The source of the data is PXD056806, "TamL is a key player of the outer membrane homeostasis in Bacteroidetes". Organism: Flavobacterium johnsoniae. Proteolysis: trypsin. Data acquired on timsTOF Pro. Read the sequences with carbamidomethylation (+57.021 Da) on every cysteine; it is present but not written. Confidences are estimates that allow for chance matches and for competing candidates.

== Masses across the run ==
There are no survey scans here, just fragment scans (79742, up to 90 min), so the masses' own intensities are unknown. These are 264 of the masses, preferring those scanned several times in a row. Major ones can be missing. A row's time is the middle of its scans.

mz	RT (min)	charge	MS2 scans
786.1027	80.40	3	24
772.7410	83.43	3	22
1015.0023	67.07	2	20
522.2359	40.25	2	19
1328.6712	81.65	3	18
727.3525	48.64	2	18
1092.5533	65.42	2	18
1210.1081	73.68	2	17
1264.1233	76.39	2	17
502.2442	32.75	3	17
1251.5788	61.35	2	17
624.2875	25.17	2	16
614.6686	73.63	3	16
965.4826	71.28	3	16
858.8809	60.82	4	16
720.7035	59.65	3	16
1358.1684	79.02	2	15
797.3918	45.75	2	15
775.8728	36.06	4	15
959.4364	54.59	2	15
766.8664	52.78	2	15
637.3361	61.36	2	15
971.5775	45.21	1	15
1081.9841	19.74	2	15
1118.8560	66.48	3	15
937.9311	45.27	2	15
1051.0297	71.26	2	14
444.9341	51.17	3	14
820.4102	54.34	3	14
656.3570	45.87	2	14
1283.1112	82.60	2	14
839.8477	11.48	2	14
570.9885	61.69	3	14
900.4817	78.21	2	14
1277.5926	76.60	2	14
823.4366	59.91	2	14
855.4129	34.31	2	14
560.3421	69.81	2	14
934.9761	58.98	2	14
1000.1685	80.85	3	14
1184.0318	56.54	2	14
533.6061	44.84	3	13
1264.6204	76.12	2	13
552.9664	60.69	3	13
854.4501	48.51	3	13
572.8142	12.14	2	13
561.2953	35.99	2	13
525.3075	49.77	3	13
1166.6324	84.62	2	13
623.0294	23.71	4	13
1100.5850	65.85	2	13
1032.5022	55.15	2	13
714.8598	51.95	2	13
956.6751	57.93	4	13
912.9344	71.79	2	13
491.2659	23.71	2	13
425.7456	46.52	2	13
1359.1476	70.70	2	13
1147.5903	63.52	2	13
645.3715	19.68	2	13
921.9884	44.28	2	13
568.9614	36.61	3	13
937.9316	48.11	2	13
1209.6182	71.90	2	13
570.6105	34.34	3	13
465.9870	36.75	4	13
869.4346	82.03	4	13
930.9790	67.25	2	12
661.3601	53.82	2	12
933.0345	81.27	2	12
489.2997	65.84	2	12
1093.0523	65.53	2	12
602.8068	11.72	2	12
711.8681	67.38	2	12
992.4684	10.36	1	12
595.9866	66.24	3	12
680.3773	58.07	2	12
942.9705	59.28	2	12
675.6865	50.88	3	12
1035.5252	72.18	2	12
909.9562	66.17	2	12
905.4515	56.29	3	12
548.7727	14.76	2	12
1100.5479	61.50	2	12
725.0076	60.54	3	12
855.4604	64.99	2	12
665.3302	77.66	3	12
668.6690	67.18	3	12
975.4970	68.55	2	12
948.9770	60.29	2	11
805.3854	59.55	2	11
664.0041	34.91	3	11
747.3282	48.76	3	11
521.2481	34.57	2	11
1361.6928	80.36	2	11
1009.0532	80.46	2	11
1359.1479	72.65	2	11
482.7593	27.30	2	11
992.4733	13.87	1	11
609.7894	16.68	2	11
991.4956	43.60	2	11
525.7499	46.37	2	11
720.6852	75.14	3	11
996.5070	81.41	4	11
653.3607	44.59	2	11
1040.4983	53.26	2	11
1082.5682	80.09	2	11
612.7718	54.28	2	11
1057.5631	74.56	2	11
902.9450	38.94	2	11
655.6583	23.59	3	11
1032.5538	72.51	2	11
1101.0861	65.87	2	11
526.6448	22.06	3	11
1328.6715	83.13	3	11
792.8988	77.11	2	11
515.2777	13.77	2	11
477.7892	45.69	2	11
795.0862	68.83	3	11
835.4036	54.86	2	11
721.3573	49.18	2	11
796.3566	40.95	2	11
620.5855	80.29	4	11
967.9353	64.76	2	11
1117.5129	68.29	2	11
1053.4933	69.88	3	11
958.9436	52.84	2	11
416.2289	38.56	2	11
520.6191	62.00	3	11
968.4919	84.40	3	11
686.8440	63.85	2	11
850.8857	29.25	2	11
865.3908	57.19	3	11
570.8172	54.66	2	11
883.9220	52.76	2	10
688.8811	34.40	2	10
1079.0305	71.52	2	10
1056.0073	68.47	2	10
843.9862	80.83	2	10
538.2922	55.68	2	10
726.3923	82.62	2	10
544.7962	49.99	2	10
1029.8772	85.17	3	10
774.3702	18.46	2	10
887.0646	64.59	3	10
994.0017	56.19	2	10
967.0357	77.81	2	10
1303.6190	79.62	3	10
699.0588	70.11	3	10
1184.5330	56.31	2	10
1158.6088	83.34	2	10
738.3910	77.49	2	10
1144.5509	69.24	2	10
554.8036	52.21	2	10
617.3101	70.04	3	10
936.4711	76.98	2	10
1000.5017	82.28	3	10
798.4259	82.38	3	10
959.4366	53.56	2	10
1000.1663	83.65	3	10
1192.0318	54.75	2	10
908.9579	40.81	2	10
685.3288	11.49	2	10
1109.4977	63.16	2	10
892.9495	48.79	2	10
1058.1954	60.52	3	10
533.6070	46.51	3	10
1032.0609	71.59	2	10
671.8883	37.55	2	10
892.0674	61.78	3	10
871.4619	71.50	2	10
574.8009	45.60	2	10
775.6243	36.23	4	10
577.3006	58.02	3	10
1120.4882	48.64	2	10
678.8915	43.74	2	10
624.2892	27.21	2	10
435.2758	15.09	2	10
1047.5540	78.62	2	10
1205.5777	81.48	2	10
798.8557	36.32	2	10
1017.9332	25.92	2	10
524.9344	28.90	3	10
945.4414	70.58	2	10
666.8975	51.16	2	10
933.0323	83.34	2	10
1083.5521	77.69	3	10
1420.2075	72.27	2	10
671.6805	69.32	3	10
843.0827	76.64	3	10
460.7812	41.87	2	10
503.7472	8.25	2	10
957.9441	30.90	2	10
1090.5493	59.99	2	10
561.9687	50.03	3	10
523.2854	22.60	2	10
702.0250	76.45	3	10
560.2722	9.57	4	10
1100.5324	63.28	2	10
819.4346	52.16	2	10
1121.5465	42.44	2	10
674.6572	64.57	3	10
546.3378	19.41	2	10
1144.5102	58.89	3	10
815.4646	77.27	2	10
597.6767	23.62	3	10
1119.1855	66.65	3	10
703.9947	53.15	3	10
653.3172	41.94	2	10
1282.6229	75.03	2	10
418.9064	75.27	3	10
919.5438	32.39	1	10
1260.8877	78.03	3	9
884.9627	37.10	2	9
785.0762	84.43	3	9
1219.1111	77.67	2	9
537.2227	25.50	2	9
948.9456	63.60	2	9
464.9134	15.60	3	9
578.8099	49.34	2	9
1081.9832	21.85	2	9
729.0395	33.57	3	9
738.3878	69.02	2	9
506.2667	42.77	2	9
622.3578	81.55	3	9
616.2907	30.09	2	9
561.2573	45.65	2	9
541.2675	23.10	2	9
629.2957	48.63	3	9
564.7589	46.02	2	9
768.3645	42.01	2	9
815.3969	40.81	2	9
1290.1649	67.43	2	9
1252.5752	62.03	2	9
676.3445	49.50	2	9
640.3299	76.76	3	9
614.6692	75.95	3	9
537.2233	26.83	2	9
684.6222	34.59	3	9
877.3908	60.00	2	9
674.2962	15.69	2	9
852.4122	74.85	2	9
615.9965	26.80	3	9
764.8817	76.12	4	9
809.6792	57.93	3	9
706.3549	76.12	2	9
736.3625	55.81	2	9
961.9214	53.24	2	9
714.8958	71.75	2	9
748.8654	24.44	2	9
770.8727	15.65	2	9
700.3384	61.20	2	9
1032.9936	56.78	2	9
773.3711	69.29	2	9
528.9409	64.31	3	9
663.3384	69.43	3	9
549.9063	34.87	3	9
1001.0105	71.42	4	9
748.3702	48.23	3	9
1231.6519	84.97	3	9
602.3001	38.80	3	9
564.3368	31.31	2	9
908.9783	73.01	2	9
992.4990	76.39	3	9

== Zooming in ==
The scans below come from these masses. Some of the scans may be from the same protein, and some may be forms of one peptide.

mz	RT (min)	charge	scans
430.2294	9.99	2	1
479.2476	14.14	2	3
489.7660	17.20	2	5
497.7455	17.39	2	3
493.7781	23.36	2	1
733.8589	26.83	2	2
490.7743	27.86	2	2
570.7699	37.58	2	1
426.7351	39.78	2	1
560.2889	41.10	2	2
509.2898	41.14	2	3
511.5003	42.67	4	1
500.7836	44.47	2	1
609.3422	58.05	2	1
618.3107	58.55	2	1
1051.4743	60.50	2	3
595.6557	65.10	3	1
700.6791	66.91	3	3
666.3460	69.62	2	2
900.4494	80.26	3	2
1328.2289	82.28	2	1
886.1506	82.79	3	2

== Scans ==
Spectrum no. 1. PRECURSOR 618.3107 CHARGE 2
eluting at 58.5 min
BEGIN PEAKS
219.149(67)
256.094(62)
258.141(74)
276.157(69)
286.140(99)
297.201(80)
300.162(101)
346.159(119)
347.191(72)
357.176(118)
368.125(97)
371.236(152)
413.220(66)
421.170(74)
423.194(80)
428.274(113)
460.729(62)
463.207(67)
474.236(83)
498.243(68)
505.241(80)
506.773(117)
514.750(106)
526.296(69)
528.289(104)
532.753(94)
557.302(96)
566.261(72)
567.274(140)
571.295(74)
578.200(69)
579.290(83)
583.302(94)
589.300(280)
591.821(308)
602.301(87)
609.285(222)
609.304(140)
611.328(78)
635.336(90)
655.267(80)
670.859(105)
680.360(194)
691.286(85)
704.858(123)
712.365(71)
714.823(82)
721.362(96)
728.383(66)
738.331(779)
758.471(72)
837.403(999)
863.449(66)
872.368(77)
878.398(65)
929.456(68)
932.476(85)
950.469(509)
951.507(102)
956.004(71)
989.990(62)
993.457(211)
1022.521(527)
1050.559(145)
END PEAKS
Peptide: ADVLVEDFAEK, confident, 99%
Source protein: Glycine--tRNA ligase (glyQS, A0A1M5RV21)
Explained peaks: a3 = 258.14 | y2 = 276.16 | b3 = 286.14 | y3 = 347.19 | y5 = 609.29 | precursor-H2O^2 = 609.30 | y6 = 738.33 | y7 = 837.40 | y8-H2O = 932.48 | y8 = 950.47

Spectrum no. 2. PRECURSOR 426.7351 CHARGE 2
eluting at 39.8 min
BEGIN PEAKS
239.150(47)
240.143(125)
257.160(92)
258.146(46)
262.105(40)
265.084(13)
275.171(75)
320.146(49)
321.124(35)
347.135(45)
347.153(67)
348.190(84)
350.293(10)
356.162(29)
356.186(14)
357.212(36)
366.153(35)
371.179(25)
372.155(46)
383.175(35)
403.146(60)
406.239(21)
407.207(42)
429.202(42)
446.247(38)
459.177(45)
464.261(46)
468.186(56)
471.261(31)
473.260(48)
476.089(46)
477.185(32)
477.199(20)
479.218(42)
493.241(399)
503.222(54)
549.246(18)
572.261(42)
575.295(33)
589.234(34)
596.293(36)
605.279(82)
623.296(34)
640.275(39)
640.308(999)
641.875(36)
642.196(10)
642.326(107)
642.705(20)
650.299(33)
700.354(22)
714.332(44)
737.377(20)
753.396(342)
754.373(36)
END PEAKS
Peptide: VIFSMQK, confident, 99%
Source protein: Energy-dependent translational throttle protein EttA (ettA, A0A1M5SNN9)
Explained peaks: y2-H2O = 257.16 | y2-NH3 = 258.15 | y2 = 275.17 | internal-IFS = 348.19 | y4 = 493.24 | y5-NH3 = 623.30 | y5 = 640.31 | y6 = 753.40

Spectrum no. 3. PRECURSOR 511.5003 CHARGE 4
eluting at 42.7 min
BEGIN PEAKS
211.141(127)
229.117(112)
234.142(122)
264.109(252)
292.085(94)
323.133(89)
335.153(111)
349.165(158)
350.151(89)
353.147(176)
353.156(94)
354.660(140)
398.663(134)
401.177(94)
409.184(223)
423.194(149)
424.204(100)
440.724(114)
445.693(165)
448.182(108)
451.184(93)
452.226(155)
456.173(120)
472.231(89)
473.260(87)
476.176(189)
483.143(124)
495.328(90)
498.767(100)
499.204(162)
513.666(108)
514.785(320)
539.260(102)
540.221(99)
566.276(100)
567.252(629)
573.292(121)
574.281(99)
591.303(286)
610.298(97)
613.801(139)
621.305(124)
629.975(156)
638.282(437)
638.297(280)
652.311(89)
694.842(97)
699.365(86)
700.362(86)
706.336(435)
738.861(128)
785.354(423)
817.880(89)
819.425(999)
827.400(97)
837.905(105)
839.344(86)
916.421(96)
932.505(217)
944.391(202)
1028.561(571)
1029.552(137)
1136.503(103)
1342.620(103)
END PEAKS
Peptide: ASGHVDAFNDPLIDNKDSK, confident, 99%
Source protein: Glycine--tRNA ligase (glyQS, A0A1M5RV21)
Explained peaks: internal-PL = 211.14 | internal-ID = 229.12 | y2 = 234.14 | y3 = 349.17 | b4 = 353.16 | internal-GHVD = 409.18 | internal-HVDA = 423.19 | internal-DAFN = 448.18 | b5 = 452.23 | b10-NH3^2 = 499.20 | b6 = 567.25 | y5-H2O = 573.29 | y5-NH3 = 574.28 | y5 = 591.30 | y11-NH3^2 = 621.31 | b7 = 638.28 | y12-NH3^2 = 694.84 | y6 = 706.34 | y13^2 = 738.86 | b8 = 785.35 | y7 = 819.43 | y8 = 932.51 | y9 = 1029.55

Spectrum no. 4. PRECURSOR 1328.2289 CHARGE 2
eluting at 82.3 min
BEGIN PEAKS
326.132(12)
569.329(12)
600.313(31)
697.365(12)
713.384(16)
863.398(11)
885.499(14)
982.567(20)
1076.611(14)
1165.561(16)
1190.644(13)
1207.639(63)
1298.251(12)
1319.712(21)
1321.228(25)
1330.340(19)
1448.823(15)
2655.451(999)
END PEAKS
Peptide: LLYDNLNFTLPQAGIVGIIGPNGAGK, tentative, 60%
Source protein: Energy-dependent translational throttle protein EttA (ettA, A0A1M5SNN9), if the peptide is right
Explained peaks: y7 = 600.31 | y11 = 982.57 | b10 = 1207.64 | precursor-NH3^2 = 1319.71 | y16 = 1448.82 | precursor = 2655.45

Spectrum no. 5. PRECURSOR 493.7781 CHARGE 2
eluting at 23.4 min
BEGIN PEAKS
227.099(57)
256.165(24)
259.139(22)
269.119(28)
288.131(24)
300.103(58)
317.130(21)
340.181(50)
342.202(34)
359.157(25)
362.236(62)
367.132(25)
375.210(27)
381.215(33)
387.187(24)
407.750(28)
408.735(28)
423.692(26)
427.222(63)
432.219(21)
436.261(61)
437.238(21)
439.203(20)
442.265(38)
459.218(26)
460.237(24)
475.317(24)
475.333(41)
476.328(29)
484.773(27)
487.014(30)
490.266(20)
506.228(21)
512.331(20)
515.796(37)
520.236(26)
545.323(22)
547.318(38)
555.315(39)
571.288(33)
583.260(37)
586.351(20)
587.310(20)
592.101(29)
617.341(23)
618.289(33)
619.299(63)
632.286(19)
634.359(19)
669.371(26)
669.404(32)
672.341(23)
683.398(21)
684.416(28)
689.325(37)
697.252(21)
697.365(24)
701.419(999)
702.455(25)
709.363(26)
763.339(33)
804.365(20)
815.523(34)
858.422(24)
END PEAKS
Peptide: DGLPEISKK, confident, 99%
Source protein: Glycine--tRNA ligase (glyQS, A0A1M5RV21)
Explained peaks: internal-PE = 227.10 | internal-LPE = 340.18 | y6-H2O^2 = 342.20 | y3 = 362.24 | y7^2 = 407.75 | y8^2 = 436.26 | y4 = 475.32 | precursor-H2O^2 = 484.77 | y5-H2O = 586.35 | y6-H2O = 683.40 | y6 = 701.42

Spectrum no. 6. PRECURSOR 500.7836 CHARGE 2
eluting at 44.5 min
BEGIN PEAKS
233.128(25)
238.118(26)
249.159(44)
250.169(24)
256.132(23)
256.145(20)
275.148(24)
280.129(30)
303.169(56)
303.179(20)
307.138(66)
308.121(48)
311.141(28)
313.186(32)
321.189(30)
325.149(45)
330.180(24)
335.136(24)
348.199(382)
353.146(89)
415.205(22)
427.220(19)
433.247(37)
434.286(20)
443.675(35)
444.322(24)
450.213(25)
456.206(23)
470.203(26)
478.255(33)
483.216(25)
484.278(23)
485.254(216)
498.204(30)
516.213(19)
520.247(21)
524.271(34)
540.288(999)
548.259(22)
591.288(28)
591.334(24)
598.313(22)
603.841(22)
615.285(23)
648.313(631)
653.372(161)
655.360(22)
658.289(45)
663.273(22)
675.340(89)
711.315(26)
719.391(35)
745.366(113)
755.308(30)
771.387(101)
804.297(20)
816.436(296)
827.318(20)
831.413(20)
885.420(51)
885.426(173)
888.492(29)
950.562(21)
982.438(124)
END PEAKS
Peptide: LAYLPNPGR, fairly confident, 90%
Source protein: CinA-like protein (Fjoh_4984, A5F9Y3)
Explained peaks: b3-H2O = 330.18 | b3 = 348.20 | y5 = 540.29 | y6 = 653.37 | y7 = 816.44

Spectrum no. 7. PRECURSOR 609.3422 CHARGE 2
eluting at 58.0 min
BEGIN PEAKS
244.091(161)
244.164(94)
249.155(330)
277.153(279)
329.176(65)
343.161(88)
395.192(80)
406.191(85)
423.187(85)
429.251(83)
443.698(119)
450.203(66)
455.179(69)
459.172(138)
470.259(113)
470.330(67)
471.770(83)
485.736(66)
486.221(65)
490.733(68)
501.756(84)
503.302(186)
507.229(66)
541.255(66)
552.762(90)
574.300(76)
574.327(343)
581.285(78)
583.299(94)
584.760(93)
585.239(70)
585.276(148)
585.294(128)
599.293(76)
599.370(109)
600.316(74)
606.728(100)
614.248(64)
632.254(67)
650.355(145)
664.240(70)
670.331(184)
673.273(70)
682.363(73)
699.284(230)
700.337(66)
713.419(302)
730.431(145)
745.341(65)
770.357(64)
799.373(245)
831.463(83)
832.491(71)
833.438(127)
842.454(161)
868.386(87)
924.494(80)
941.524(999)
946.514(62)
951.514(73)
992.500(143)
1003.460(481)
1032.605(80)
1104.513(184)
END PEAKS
Peptide: YLVENEIIPK, confident, 99%
Source protein: CinA-like protein (Fjoh_4984, A5F9Y3)
Explained peaks: y2 = 244.16 | a2 = 249.16 | b2 = 277.15 | internal-VEN = 343.16 | internal-NEII = 470.26 | y4 = 470.33 | y5 = 599.37 | y6 = 713.42 | y7 = 842.45 | y8-NH3 = 924.49 | y8 = 941.52
Likely co-fragmented peptide: HNFGENVSLTGVAGGTIR, charge 3, m/z 610.31; its peaks: y6 = 574.33 | b5 = 585.24 | b6 = 699.28 | y9 = 831.46

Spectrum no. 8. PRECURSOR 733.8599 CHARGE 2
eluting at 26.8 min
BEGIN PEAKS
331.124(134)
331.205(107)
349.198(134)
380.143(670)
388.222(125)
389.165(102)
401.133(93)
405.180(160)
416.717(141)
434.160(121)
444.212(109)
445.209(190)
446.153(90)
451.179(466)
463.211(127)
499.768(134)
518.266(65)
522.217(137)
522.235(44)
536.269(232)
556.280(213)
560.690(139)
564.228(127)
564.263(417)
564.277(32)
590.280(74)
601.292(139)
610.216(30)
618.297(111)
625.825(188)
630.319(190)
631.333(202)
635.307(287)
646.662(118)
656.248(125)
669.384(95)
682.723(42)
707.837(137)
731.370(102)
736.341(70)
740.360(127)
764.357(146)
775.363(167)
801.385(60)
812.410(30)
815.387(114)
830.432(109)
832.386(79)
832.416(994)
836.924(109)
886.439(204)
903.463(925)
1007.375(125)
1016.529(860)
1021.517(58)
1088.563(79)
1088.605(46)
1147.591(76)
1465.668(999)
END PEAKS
Peptide: TDYAIATTGNAGPSK, confident, 99%
Source protein: CinA-like protein (Fjoh_4984, A5F9Y3)
Explained peaks: b3 = 380.14 | y4 = 388.22 | y9^2 = 416.72 | b4 = 451.18 | y11-H2O^2 = 499.77 | a5 = 536.27 | y6-NH3 = 556.28 | b5 = 564.26 | y13^2 = 625.83 | y7 = 630.32 | b6 = 635.31 | y8 = 731.37 | b7 = 736.34 | y9-NH3 = 815.39 | y9 = 832.42 | y10-NH3 = 886.44 | y10 = 903.46 | y11 = 1016.53

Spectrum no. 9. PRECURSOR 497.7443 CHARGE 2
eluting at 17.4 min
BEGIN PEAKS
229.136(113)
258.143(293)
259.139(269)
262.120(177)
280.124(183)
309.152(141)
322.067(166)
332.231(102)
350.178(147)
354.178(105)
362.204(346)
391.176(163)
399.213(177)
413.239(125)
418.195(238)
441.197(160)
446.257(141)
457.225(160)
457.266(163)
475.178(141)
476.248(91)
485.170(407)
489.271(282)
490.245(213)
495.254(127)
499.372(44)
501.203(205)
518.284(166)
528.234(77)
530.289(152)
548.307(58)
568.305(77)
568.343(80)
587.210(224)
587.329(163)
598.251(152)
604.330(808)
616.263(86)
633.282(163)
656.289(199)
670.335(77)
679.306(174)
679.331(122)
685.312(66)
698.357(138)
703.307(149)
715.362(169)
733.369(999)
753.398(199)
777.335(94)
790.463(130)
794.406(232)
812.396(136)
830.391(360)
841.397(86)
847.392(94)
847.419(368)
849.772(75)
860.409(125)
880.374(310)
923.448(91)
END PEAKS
Peptide: FNEELSQK, confident, 99%
Source protein: MCP methyltransferase, CheR-type (SAMN05444388_104232, A0A1M5MN66)
Explained peaks: y2-NH3 = 258.14 | b2 = 262.12 | y3 = 362.20 | y5 = 604.33 | b5-NH3 = 616.26 | b5 = 633.28 | y6-H2O = 715.36 | y6 = 733.37 | y7-NH3 = 830.39 | y7 = 847.42

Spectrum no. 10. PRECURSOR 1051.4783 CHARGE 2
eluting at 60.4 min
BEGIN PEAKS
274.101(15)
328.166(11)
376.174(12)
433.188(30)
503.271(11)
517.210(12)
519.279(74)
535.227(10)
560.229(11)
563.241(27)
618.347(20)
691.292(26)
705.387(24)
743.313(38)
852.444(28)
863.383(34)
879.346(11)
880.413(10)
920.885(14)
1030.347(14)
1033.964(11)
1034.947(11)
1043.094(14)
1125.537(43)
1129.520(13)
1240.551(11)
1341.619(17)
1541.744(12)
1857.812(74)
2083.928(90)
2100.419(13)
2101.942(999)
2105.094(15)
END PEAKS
Peptide: MIMGEQATDSGEFSVGDTVK, confident, 99%
Source protein: Energy-dependent translational throttle protein EttA (ettA, A0A1M5SNN9)
Explained peaks: internal-SGE = 274.10 | b3 = 376.17 | b4 = 433.19 | y5 = 519.28 | y6 = 618.35 | y7 = 705.39 | b7-H2O = 743.31 | y8 = 852.44 | y18-NH3^2 = 920.89 | y11 = 1125.54 | y12 = 1240.55 | y13 = 1341.62 | y18 = 1857.81 | precursor = 2101.94

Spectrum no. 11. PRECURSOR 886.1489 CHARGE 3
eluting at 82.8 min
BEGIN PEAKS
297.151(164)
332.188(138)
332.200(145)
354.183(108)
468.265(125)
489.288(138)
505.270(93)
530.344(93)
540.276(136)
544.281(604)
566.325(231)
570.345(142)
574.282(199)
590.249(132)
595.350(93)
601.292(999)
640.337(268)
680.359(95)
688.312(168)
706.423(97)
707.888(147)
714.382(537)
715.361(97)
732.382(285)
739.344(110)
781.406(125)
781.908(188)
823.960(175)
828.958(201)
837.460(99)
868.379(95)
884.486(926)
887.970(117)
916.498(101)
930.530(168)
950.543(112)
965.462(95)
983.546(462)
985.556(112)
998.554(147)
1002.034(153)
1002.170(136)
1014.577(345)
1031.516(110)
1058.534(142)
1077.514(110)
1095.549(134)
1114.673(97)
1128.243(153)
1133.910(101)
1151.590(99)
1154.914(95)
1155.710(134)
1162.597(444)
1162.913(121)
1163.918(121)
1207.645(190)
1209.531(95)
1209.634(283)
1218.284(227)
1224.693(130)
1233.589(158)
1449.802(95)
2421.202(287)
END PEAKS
Peptide: LLYDNLNFTLPQAGIVGIIGPN(deam)GAGK, fairly confident, 85%
Source protein: Energy-dependent translational throttle protein EttA (ettA, A0A1M5SNN9)
Explained peaks: y4 = 332.19 | b4 = 505.27 | y6 = 544.28 | internal-PQAGIV = 566.33 | y7 = 601.29 | y8 = 714.38 | b6-NH3 = 715.36 | b6 = 732.38 | y18-NH3^2 = 823.96 | y10 = 884.49 | y11 = 983.55 | b9-NH3 = 1077.51 | b10 = 1207.65 | y14 = 1224.69 | y16 = 1449.80

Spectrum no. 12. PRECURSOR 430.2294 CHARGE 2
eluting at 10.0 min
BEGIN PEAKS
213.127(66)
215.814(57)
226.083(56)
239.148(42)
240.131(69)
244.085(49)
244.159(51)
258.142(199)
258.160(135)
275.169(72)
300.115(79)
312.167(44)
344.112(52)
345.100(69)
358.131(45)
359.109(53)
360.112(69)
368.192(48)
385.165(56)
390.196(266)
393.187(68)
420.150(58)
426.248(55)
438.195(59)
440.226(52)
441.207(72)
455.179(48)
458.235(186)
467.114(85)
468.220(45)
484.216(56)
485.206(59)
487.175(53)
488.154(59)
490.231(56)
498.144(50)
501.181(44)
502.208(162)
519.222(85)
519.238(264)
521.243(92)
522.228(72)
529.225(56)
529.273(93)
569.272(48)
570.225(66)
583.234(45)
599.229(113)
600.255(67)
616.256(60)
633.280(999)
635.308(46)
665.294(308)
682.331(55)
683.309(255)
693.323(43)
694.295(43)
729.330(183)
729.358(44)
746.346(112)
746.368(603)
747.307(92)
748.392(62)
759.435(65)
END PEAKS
Peptide: LLNEDQK, fairly confident, 95%
Source protein: Energy-dependent translational throttle protein EttA (ettA, A0A1M5SNN9)
Explained peaks: y2-NH3 = 258.14 | y2 = 275.17 | y3 = 390.20 | internal-NEDQ = 487.18 | y4-NH3 = 502.21 | y4 = 519.24 | y5-NH3 = 616.26 | y5 = 633.28 | y6 = 746.37

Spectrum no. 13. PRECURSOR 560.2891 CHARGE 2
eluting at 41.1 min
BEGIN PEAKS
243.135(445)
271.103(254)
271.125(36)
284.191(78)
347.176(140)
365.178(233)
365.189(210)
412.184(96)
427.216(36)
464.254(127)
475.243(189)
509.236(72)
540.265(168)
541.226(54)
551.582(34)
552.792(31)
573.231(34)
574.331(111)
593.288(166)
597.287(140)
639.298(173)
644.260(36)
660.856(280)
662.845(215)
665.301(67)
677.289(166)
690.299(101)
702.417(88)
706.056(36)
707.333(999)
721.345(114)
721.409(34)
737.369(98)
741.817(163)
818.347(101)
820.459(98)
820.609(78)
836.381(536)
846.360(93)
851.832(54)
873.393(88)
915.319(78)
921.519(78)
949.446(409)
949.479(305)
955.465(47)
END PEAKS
Peptide: GIIENEVSMK, confident, 99%
Source protein: Glycine--tRNA ligase (glyQS, A0A1M5RV21)
Explained peaks: internal-IE = 243.14 | y3-H2O = 347.18 | y3 = 365.19 | y4 = 464.25 | y8^2 = 475.24 | y5 = 593.29 | b6-NH3 = 639.30 | y6-NH3 = 690.30 | y6 = 707.33 | b7-H2O = 737.37 | y7 = 836.38 | y8 = 949.48 | b9-H2O = 955.47

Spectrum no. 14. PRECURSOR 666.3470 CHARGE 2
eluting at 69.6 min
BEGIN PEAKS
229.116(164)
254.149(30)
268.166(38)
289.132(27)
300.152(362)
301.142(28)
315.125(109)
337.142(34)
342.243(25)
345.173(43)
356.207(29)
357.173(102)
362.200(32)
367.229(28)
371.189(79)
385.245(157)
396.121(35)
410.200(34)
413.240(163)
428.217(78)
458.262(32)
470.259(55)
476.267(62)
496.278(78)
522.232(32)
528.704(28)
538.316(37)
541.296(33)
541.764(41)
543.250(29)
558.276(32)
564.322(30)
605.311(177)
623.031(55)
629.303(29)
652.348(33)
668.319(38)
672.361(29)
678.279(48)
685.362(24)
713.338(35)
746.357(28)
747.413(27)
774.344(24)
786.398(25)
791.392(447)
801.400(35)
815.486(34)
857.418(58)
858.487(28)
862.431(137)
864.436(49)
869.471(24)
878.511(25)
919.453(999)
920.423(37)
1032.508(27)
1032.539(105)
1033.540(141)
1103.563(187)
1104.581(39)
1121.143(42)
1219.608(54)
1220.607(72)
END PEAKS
Peptide: IDALGAWEIDTK, confident, 99%
Source protein: Energy-dependent translational throttle protein EttA (ettA, A0A1M5SNN9)
Explained peaks: b2 = 229.12 | b3 = 300.15 | y3-H2O = 345.17 | internal-DALG = 357.17 | a4 = 385.25 | b4 = 413.24 | y4-H2O = 458.26 | b5 = 470.26 | y4 = 476.27 | b6 = 541.30 | y5 = 605.31 | y6 = 791.39 | y7 = 862.43 | y8 = 919.45 | y9 = 1032.54 | y10 = 1103.56

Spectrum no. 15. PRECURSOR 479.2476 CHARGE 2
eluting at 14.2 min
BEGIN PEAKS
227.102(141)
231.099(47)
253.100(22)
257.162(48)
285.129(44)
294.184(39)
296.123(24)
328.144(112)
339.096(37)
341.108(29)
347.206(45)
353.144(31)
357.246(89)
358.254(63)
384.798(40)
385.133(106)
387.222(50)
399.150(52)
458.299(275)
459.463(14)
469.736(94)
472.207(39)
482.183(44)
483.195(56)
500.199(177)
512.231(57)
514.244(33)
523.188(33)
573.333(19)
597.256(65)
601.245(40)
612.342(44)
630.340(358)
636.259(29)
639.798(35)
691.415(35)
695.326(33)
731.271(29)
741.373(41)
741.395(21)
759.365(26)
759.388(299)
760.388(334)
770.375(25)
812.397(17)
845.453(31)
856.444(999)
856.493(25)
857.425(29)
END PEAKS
Peptide: TPEGDTPIK, confident, 99%
Source protein: Energy-dependent translational throttle protein EttA (ettA, A0A1M5SNN9)
Explained peaks: internal-PE = 227.10 | b3 = 328.14 | y3 = 357.25 | internal-PEGD = 399.15 | y4 = 458.30 | a5 = 472.21 | b5-H2O = 482.18 | b5 = 500.20 | y5 = 573.33 | b6 = 601.25 | y6-H2O = 612.34 | y6 = 630.34 | y7-H2O = 741.37 | y7 = 759.39 | y8 = 856.44

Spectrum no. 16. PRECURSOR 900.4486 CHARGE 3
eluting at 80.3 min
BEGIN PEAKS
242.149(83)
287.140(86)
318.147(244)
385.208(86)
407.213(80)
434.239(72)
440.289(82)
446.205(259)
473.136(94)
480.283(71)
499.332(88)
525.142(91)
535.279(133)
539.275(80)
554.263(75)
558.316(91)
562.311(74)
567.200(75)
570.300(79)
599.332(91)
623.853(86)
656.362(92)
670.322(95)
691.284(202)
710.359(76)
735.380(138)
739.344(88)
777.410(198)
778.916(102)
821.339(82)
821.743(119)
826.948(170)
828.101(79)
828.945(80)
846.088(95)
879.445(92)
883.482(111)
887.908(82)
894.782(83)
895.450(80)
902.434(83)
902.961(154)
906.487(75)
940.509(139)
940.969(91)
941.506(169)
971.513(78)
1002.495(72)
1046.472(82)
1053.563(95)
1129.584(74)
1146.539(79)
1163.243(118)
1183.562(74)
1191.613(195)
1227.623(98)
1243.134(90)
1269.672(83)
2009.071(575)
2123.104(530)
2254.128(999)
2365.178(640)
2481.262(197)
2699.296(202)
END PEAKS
Peptide: SMVQMNENIVGLDAAILMHPTTWK, confident, 99%
Source protein: Glycine--tRNA ligase (glyQS, A0A1M5RV21)
Explained peaks: b3 = 318.15 | y6^2 = 385.21 | y3 = 434.24 | b4 = 446.21 | y4 = 535.28 | y10^2 = 599.33 | b6 = 691.28 | y14^2 = 777.41 | y15^2 = 826.95 | y16^2 = 883.48 | precursor-NH3^3 = 894.78 | y17^2 = 940.51 | b10 = 1146.54 | y21^2 = 1191.61 | y18 = 2009.07 | y19 = 2123.10 | y20 = 2254.13 | y21-NH3 = 2365.18 | y22 = 2481.26

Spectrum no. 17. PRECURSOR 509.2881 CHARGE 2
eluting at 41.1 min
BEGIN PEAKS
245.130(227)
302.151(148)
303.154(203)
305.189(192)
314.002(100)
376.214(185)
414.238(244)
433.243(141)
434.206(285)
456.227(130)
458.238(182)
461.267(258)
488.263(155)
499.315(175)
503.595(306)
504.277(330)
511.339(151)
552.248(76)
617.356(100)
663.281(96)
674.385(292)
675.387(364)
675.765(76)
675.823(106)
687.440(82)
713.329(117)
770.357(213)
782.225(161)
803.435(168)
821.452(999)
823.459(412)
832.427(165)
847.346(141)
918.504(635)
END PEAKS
Peptide: VPFGIAQTGK, confident, 99%
Source protein: Glycine--tRNA ligase (glyQS, A0A1M5RV21)
Explained peaks: internal-PFG = 302.15 | internal-IAQT = 414.24 | y4 = 433.24 | y5 = 504.28 | y6 = 617.36 | y7 = 674.39 | y8-H2O = 803.44 | y8 = 821.45 | y9 = 918.50

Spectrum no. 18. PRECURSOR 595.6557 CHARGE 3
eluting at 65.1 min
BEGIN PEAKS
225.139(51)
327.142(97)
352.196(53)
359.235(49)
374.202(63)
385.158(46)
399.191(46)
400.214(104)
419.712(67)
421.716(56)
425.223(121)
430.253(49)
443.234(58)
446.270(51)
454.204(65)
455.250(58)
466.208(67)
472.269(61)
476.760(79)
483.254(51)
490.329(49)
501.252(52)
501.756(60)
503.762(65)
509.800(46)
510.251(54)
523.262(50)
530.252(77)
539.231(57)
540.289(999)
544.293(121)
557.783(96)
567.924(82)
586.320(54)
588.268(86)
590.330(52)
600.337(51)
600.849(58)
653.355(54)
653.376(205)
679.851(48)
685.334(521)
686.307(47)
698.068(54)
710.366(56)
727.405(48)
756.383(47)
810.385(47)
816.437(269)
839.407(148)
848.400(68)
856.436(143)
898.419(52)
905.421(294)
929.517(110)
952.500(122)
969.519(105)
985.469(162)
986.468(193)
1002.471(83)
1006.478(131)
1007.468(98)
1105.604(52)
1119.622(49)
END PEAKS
Peptide: QLDEKLEIYIPNGPR, confident, 99%
Source protein: Energy-dependent translational throttle protein EttA (ettA, A0A1M5SNN9)
Explained peaks: y7-NH3^2 = 400.21 | b7-H2O^2 = 419.71 | y4-H2O = 425.22 | y4 = 443.23 | b8-NH3^2 = 476.76 | y5-NH3 = 523.26 | y5 = 540.29 | b9-H2O^2 = 557.78 | y10^2 = 586.32 | y6 = 653.38 | b6-NH3 = 710.37 | b6 = 727.41 | y7 = 816.44 | b7-NH3 = 839.41 | b7 = 856.44 | y8 = 929.52 | b8-NH3 = 952.50 | b8 = 969.52

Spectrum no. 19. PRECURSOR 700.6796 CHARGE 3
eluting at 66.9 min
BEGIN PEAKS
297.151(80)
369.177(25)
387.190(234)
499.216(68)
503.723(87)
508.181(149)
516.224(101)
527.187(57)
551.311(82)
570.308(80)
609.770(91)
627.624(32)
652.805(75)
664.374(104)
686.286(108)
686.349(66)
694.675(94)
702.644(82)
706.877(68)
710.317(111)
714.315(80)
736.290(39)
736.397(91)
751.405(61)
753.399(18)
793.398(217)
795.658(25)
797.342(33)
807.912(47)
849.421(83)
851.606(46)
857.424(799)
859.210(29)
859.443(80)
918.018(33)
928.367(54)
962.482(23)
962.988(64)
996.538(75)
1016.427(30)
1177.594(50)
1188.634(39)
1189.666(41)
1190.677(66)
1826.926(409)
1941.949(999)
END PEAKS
Peptide: DSAIVN(deam)YFALRFDLDSPR, doubtful, 25%
Source protein: Uncharacterized protein (Fjoh_3673, A5FDN8), if the peptide is right
Explained peaks: b4-H2O = 369.18 | b4 = 387.19 | precursor-H2O^3 = 694.68 | y13^2 = 807.91 | y7 = 849.42 | y14^2 = 857.42 | y15 = 1826.93

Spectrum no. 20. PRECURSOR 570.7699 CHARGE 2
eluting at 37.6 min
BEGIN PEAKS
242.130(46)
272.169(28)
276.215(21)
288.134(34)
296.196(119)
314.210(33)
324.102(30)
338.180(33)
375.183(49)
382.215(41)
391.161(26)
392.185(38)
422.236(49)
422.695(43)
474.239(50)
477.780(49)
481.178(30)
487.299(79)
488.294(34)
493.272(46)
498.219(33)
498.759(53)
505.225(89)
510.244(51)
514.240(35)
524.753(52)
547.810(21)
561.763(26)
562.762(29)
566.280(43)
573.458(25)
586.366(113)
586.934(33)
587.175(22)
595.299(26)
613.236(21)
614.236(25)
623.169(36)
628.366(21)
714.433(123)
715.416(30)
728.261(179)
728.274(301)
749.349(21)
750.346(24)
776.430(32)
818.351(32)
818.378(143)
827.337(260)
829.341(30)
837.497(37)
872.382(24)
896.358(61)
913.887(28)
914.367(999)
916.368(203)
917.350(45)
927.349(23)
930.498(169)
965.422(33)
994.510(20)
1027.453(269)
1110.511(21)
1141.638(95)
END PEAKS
Peptide: ILSVDDCYR, confident, 99%
Source protein: DUF937 domain-containing protein (SAMN05444388_101562, A0A1M5GUL2)
Explained peaks: b3-H2O = 296.20 | b3 = 314.21 | internal-CY = 324.10 | y2 = 338.18 | y3-NH3 = 481.18 | y3 = 498.22 | y8-H2O^2 = 505.23 | precursor-H2O^2 = 561.76 | y4 = 613.24 | y5 = 728.26 | y6 = 827.34 | y7-H2O = 896.36 | y7 = 914.37 | y8 = 1027.45

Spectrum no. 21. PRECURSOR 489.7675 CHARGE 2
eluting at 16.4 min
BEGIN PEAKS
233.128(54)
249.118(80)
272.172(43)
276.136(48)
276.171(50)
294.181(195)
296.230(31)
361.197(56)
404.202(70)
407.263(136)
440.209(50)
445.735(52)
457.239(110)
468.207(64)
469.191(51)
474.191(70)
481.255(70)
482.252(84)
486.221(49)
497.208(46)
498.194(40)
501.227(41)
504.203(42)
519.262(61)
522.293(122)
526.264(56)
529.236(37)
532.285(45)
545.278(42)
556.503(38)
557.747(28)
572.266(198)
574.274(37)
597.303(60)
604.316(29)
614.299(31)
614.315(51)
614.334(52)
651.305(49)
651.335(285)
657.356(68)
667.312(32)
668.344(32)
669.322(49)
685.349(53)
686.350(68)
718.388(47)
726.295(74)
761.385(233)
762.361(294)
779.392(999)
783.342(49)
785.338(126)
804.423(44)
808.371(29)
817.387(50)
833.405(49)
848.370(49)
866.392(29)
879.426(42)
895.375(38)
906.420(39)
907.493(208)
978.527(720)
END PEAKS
Peptide: AKQEDIFK, confident, 99%
Source protein: Glycine--tRNA ligase (glyQS, A0A1M5RV21)
Explained peaks: y2-H2O = 276.17 | y2 = 294.18 | y3 = 407.26 | b4-NH3 = 440.21 | y7-NH3^2 = 445.74 | b4 = 457.24 | precursor-NH3^2 = 481.26 | internal-QEDI = 486.22 | internal-KQED = 501.23 | y4 = 522.29 | b5 = 572.27 | y5 = 651.34 | a6 = 657.36 | b6 = 685.35 | y6-H2O = 761.39 | y6-NH3 = 762.36 | y6 = 779.39 | y7 = 907.49 | precursor = 978.53

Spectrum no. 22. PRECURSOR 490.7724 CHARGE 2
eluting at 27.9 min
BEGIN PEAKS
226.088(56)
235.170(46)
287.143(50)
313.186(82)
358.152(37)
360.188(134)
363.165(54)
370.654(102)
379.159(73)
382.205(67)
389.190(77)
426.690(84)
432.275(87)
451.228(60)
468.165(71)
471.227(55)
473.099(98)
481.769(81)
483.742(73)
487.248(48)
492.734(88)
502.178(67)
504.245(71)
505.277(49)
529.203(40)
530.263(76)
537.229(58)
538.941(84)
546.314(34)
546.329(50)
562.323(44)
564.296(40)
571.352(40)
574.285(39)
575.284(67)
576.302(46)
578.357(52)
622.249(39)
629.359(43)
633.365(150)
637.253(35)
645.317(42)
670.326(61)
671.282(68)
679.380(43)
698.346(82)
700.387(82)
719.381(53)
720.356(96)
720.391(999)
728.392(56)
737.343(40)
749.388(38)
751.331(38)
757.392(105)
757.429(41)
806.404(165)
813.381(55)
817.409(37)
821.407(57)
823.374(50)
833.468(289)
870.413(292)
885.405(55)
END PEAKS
Peptide: FISSNVVSK, confident, 99%
Source protein: DUF937 domain-containing protein (SAMN05444388_101562, A0A1M5GUL2)
Explained peaks: internal-NVV = 313.19 | y4 = 432.28 | precursor-H2O^2 = 481.77 | y5 = 546.33 | y6 = 633.37 | y7 = 720.39 | b8-NH3 = 817.41 | y8 = 833.47

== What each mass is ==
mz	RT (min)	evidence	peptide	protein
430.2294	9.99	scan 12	LLNEDQK	ettA
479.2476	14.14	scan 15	TPEGDTPIK	ettA
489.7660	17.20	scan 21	AKQEDIFK	glyQS
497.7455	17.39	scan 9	FNEELSQK	MCP methyltransferase, CheR-type (A0A1M5MN66)
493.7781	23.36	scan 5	DGLPEISKK	glyQS
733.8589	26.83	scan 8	TDYAIATTGNAGPSK	Fjoh_4984
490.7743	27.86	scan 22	FISSNVVSK	DUF937 domain-containing protein (A0A1M5GUL2)
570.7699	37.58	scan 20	ILSVDDCYR	DUF937 domain-containing protein (A0A1M5GUL2)
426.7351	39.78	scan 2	VIFSMQK	ettA
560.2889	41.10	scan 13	GIIENEVSMK	glyQS
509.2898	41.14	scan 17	VPFGIAQTGK	glyQS
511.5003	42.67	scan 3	ASGHVDAFNDPLIDNKDSK	glyQS
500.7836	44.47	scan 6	LAYLPNPGR	Fjoh_4984
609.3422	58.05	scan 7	YLVENEIIPK	Fjoh_4984
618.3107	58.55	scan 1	ADVLVEDFAEK	glyQS
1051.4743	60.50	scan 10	MIMGEQATDSGEFSVGDTVK	ettA
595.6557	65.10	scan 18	QLDEKLEIYIPNGPR	ettA
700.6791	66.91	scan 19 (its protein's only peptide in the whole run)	DSAIVN(deam)YFALRFDLDSPR (only a guess)	Uncharacterized protein (A5FDN8), if the peptide is right (rests on one peptide)
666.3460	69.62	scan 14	IDALGAWEIDTK	ettA
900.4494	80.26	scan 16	SMVQMNENIVGLDAAILMHPTTWK	glyQS
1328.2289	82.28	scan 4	LLYDNLNFTLPQAGIVGIIGPNGAGK (uncertain)	ettA, if the peptide is right
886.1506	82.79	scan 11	LLYDNLNFTLPQAGIVGIIGPN(deam)GAGK	ettA

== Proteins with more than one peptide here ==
- Scans 1, 3, 5, 13, 16, 17 and 21: 7 peptides of Glycine--tRNA ligase (glyQS, A0A1M5RV21). These scans cover residues 2-9, 55-97, 102-112, 238-247, 423-431 and 498-507 of its 513 residues.
- Scans 2, 10, 11, 12, 14, 15 and 18: 7 peptides of Energy-dependent translational throttle protein EttA (ettA, A0A1M5SNN9). These scans cover residues 7-13, 141-152, 162-170, 306-327, 346-371 and 377-396 of its 563 residues. Scan 4 may belong here too.
- Scans 6, 7 and 8: 3 peptides of CinA-like protein (Fjoh_4984, A5F9Y3). These scans cover residues 159-168, 210-218 and 348-362 of its 417 residues.
- Scans 20 and 22: 2 peptides of DUF937 domain-containing protein (SAMN05444388_101562, A0A1M5GUL2). These scans cover residues 12-20 and 81-89 of its 200 residues.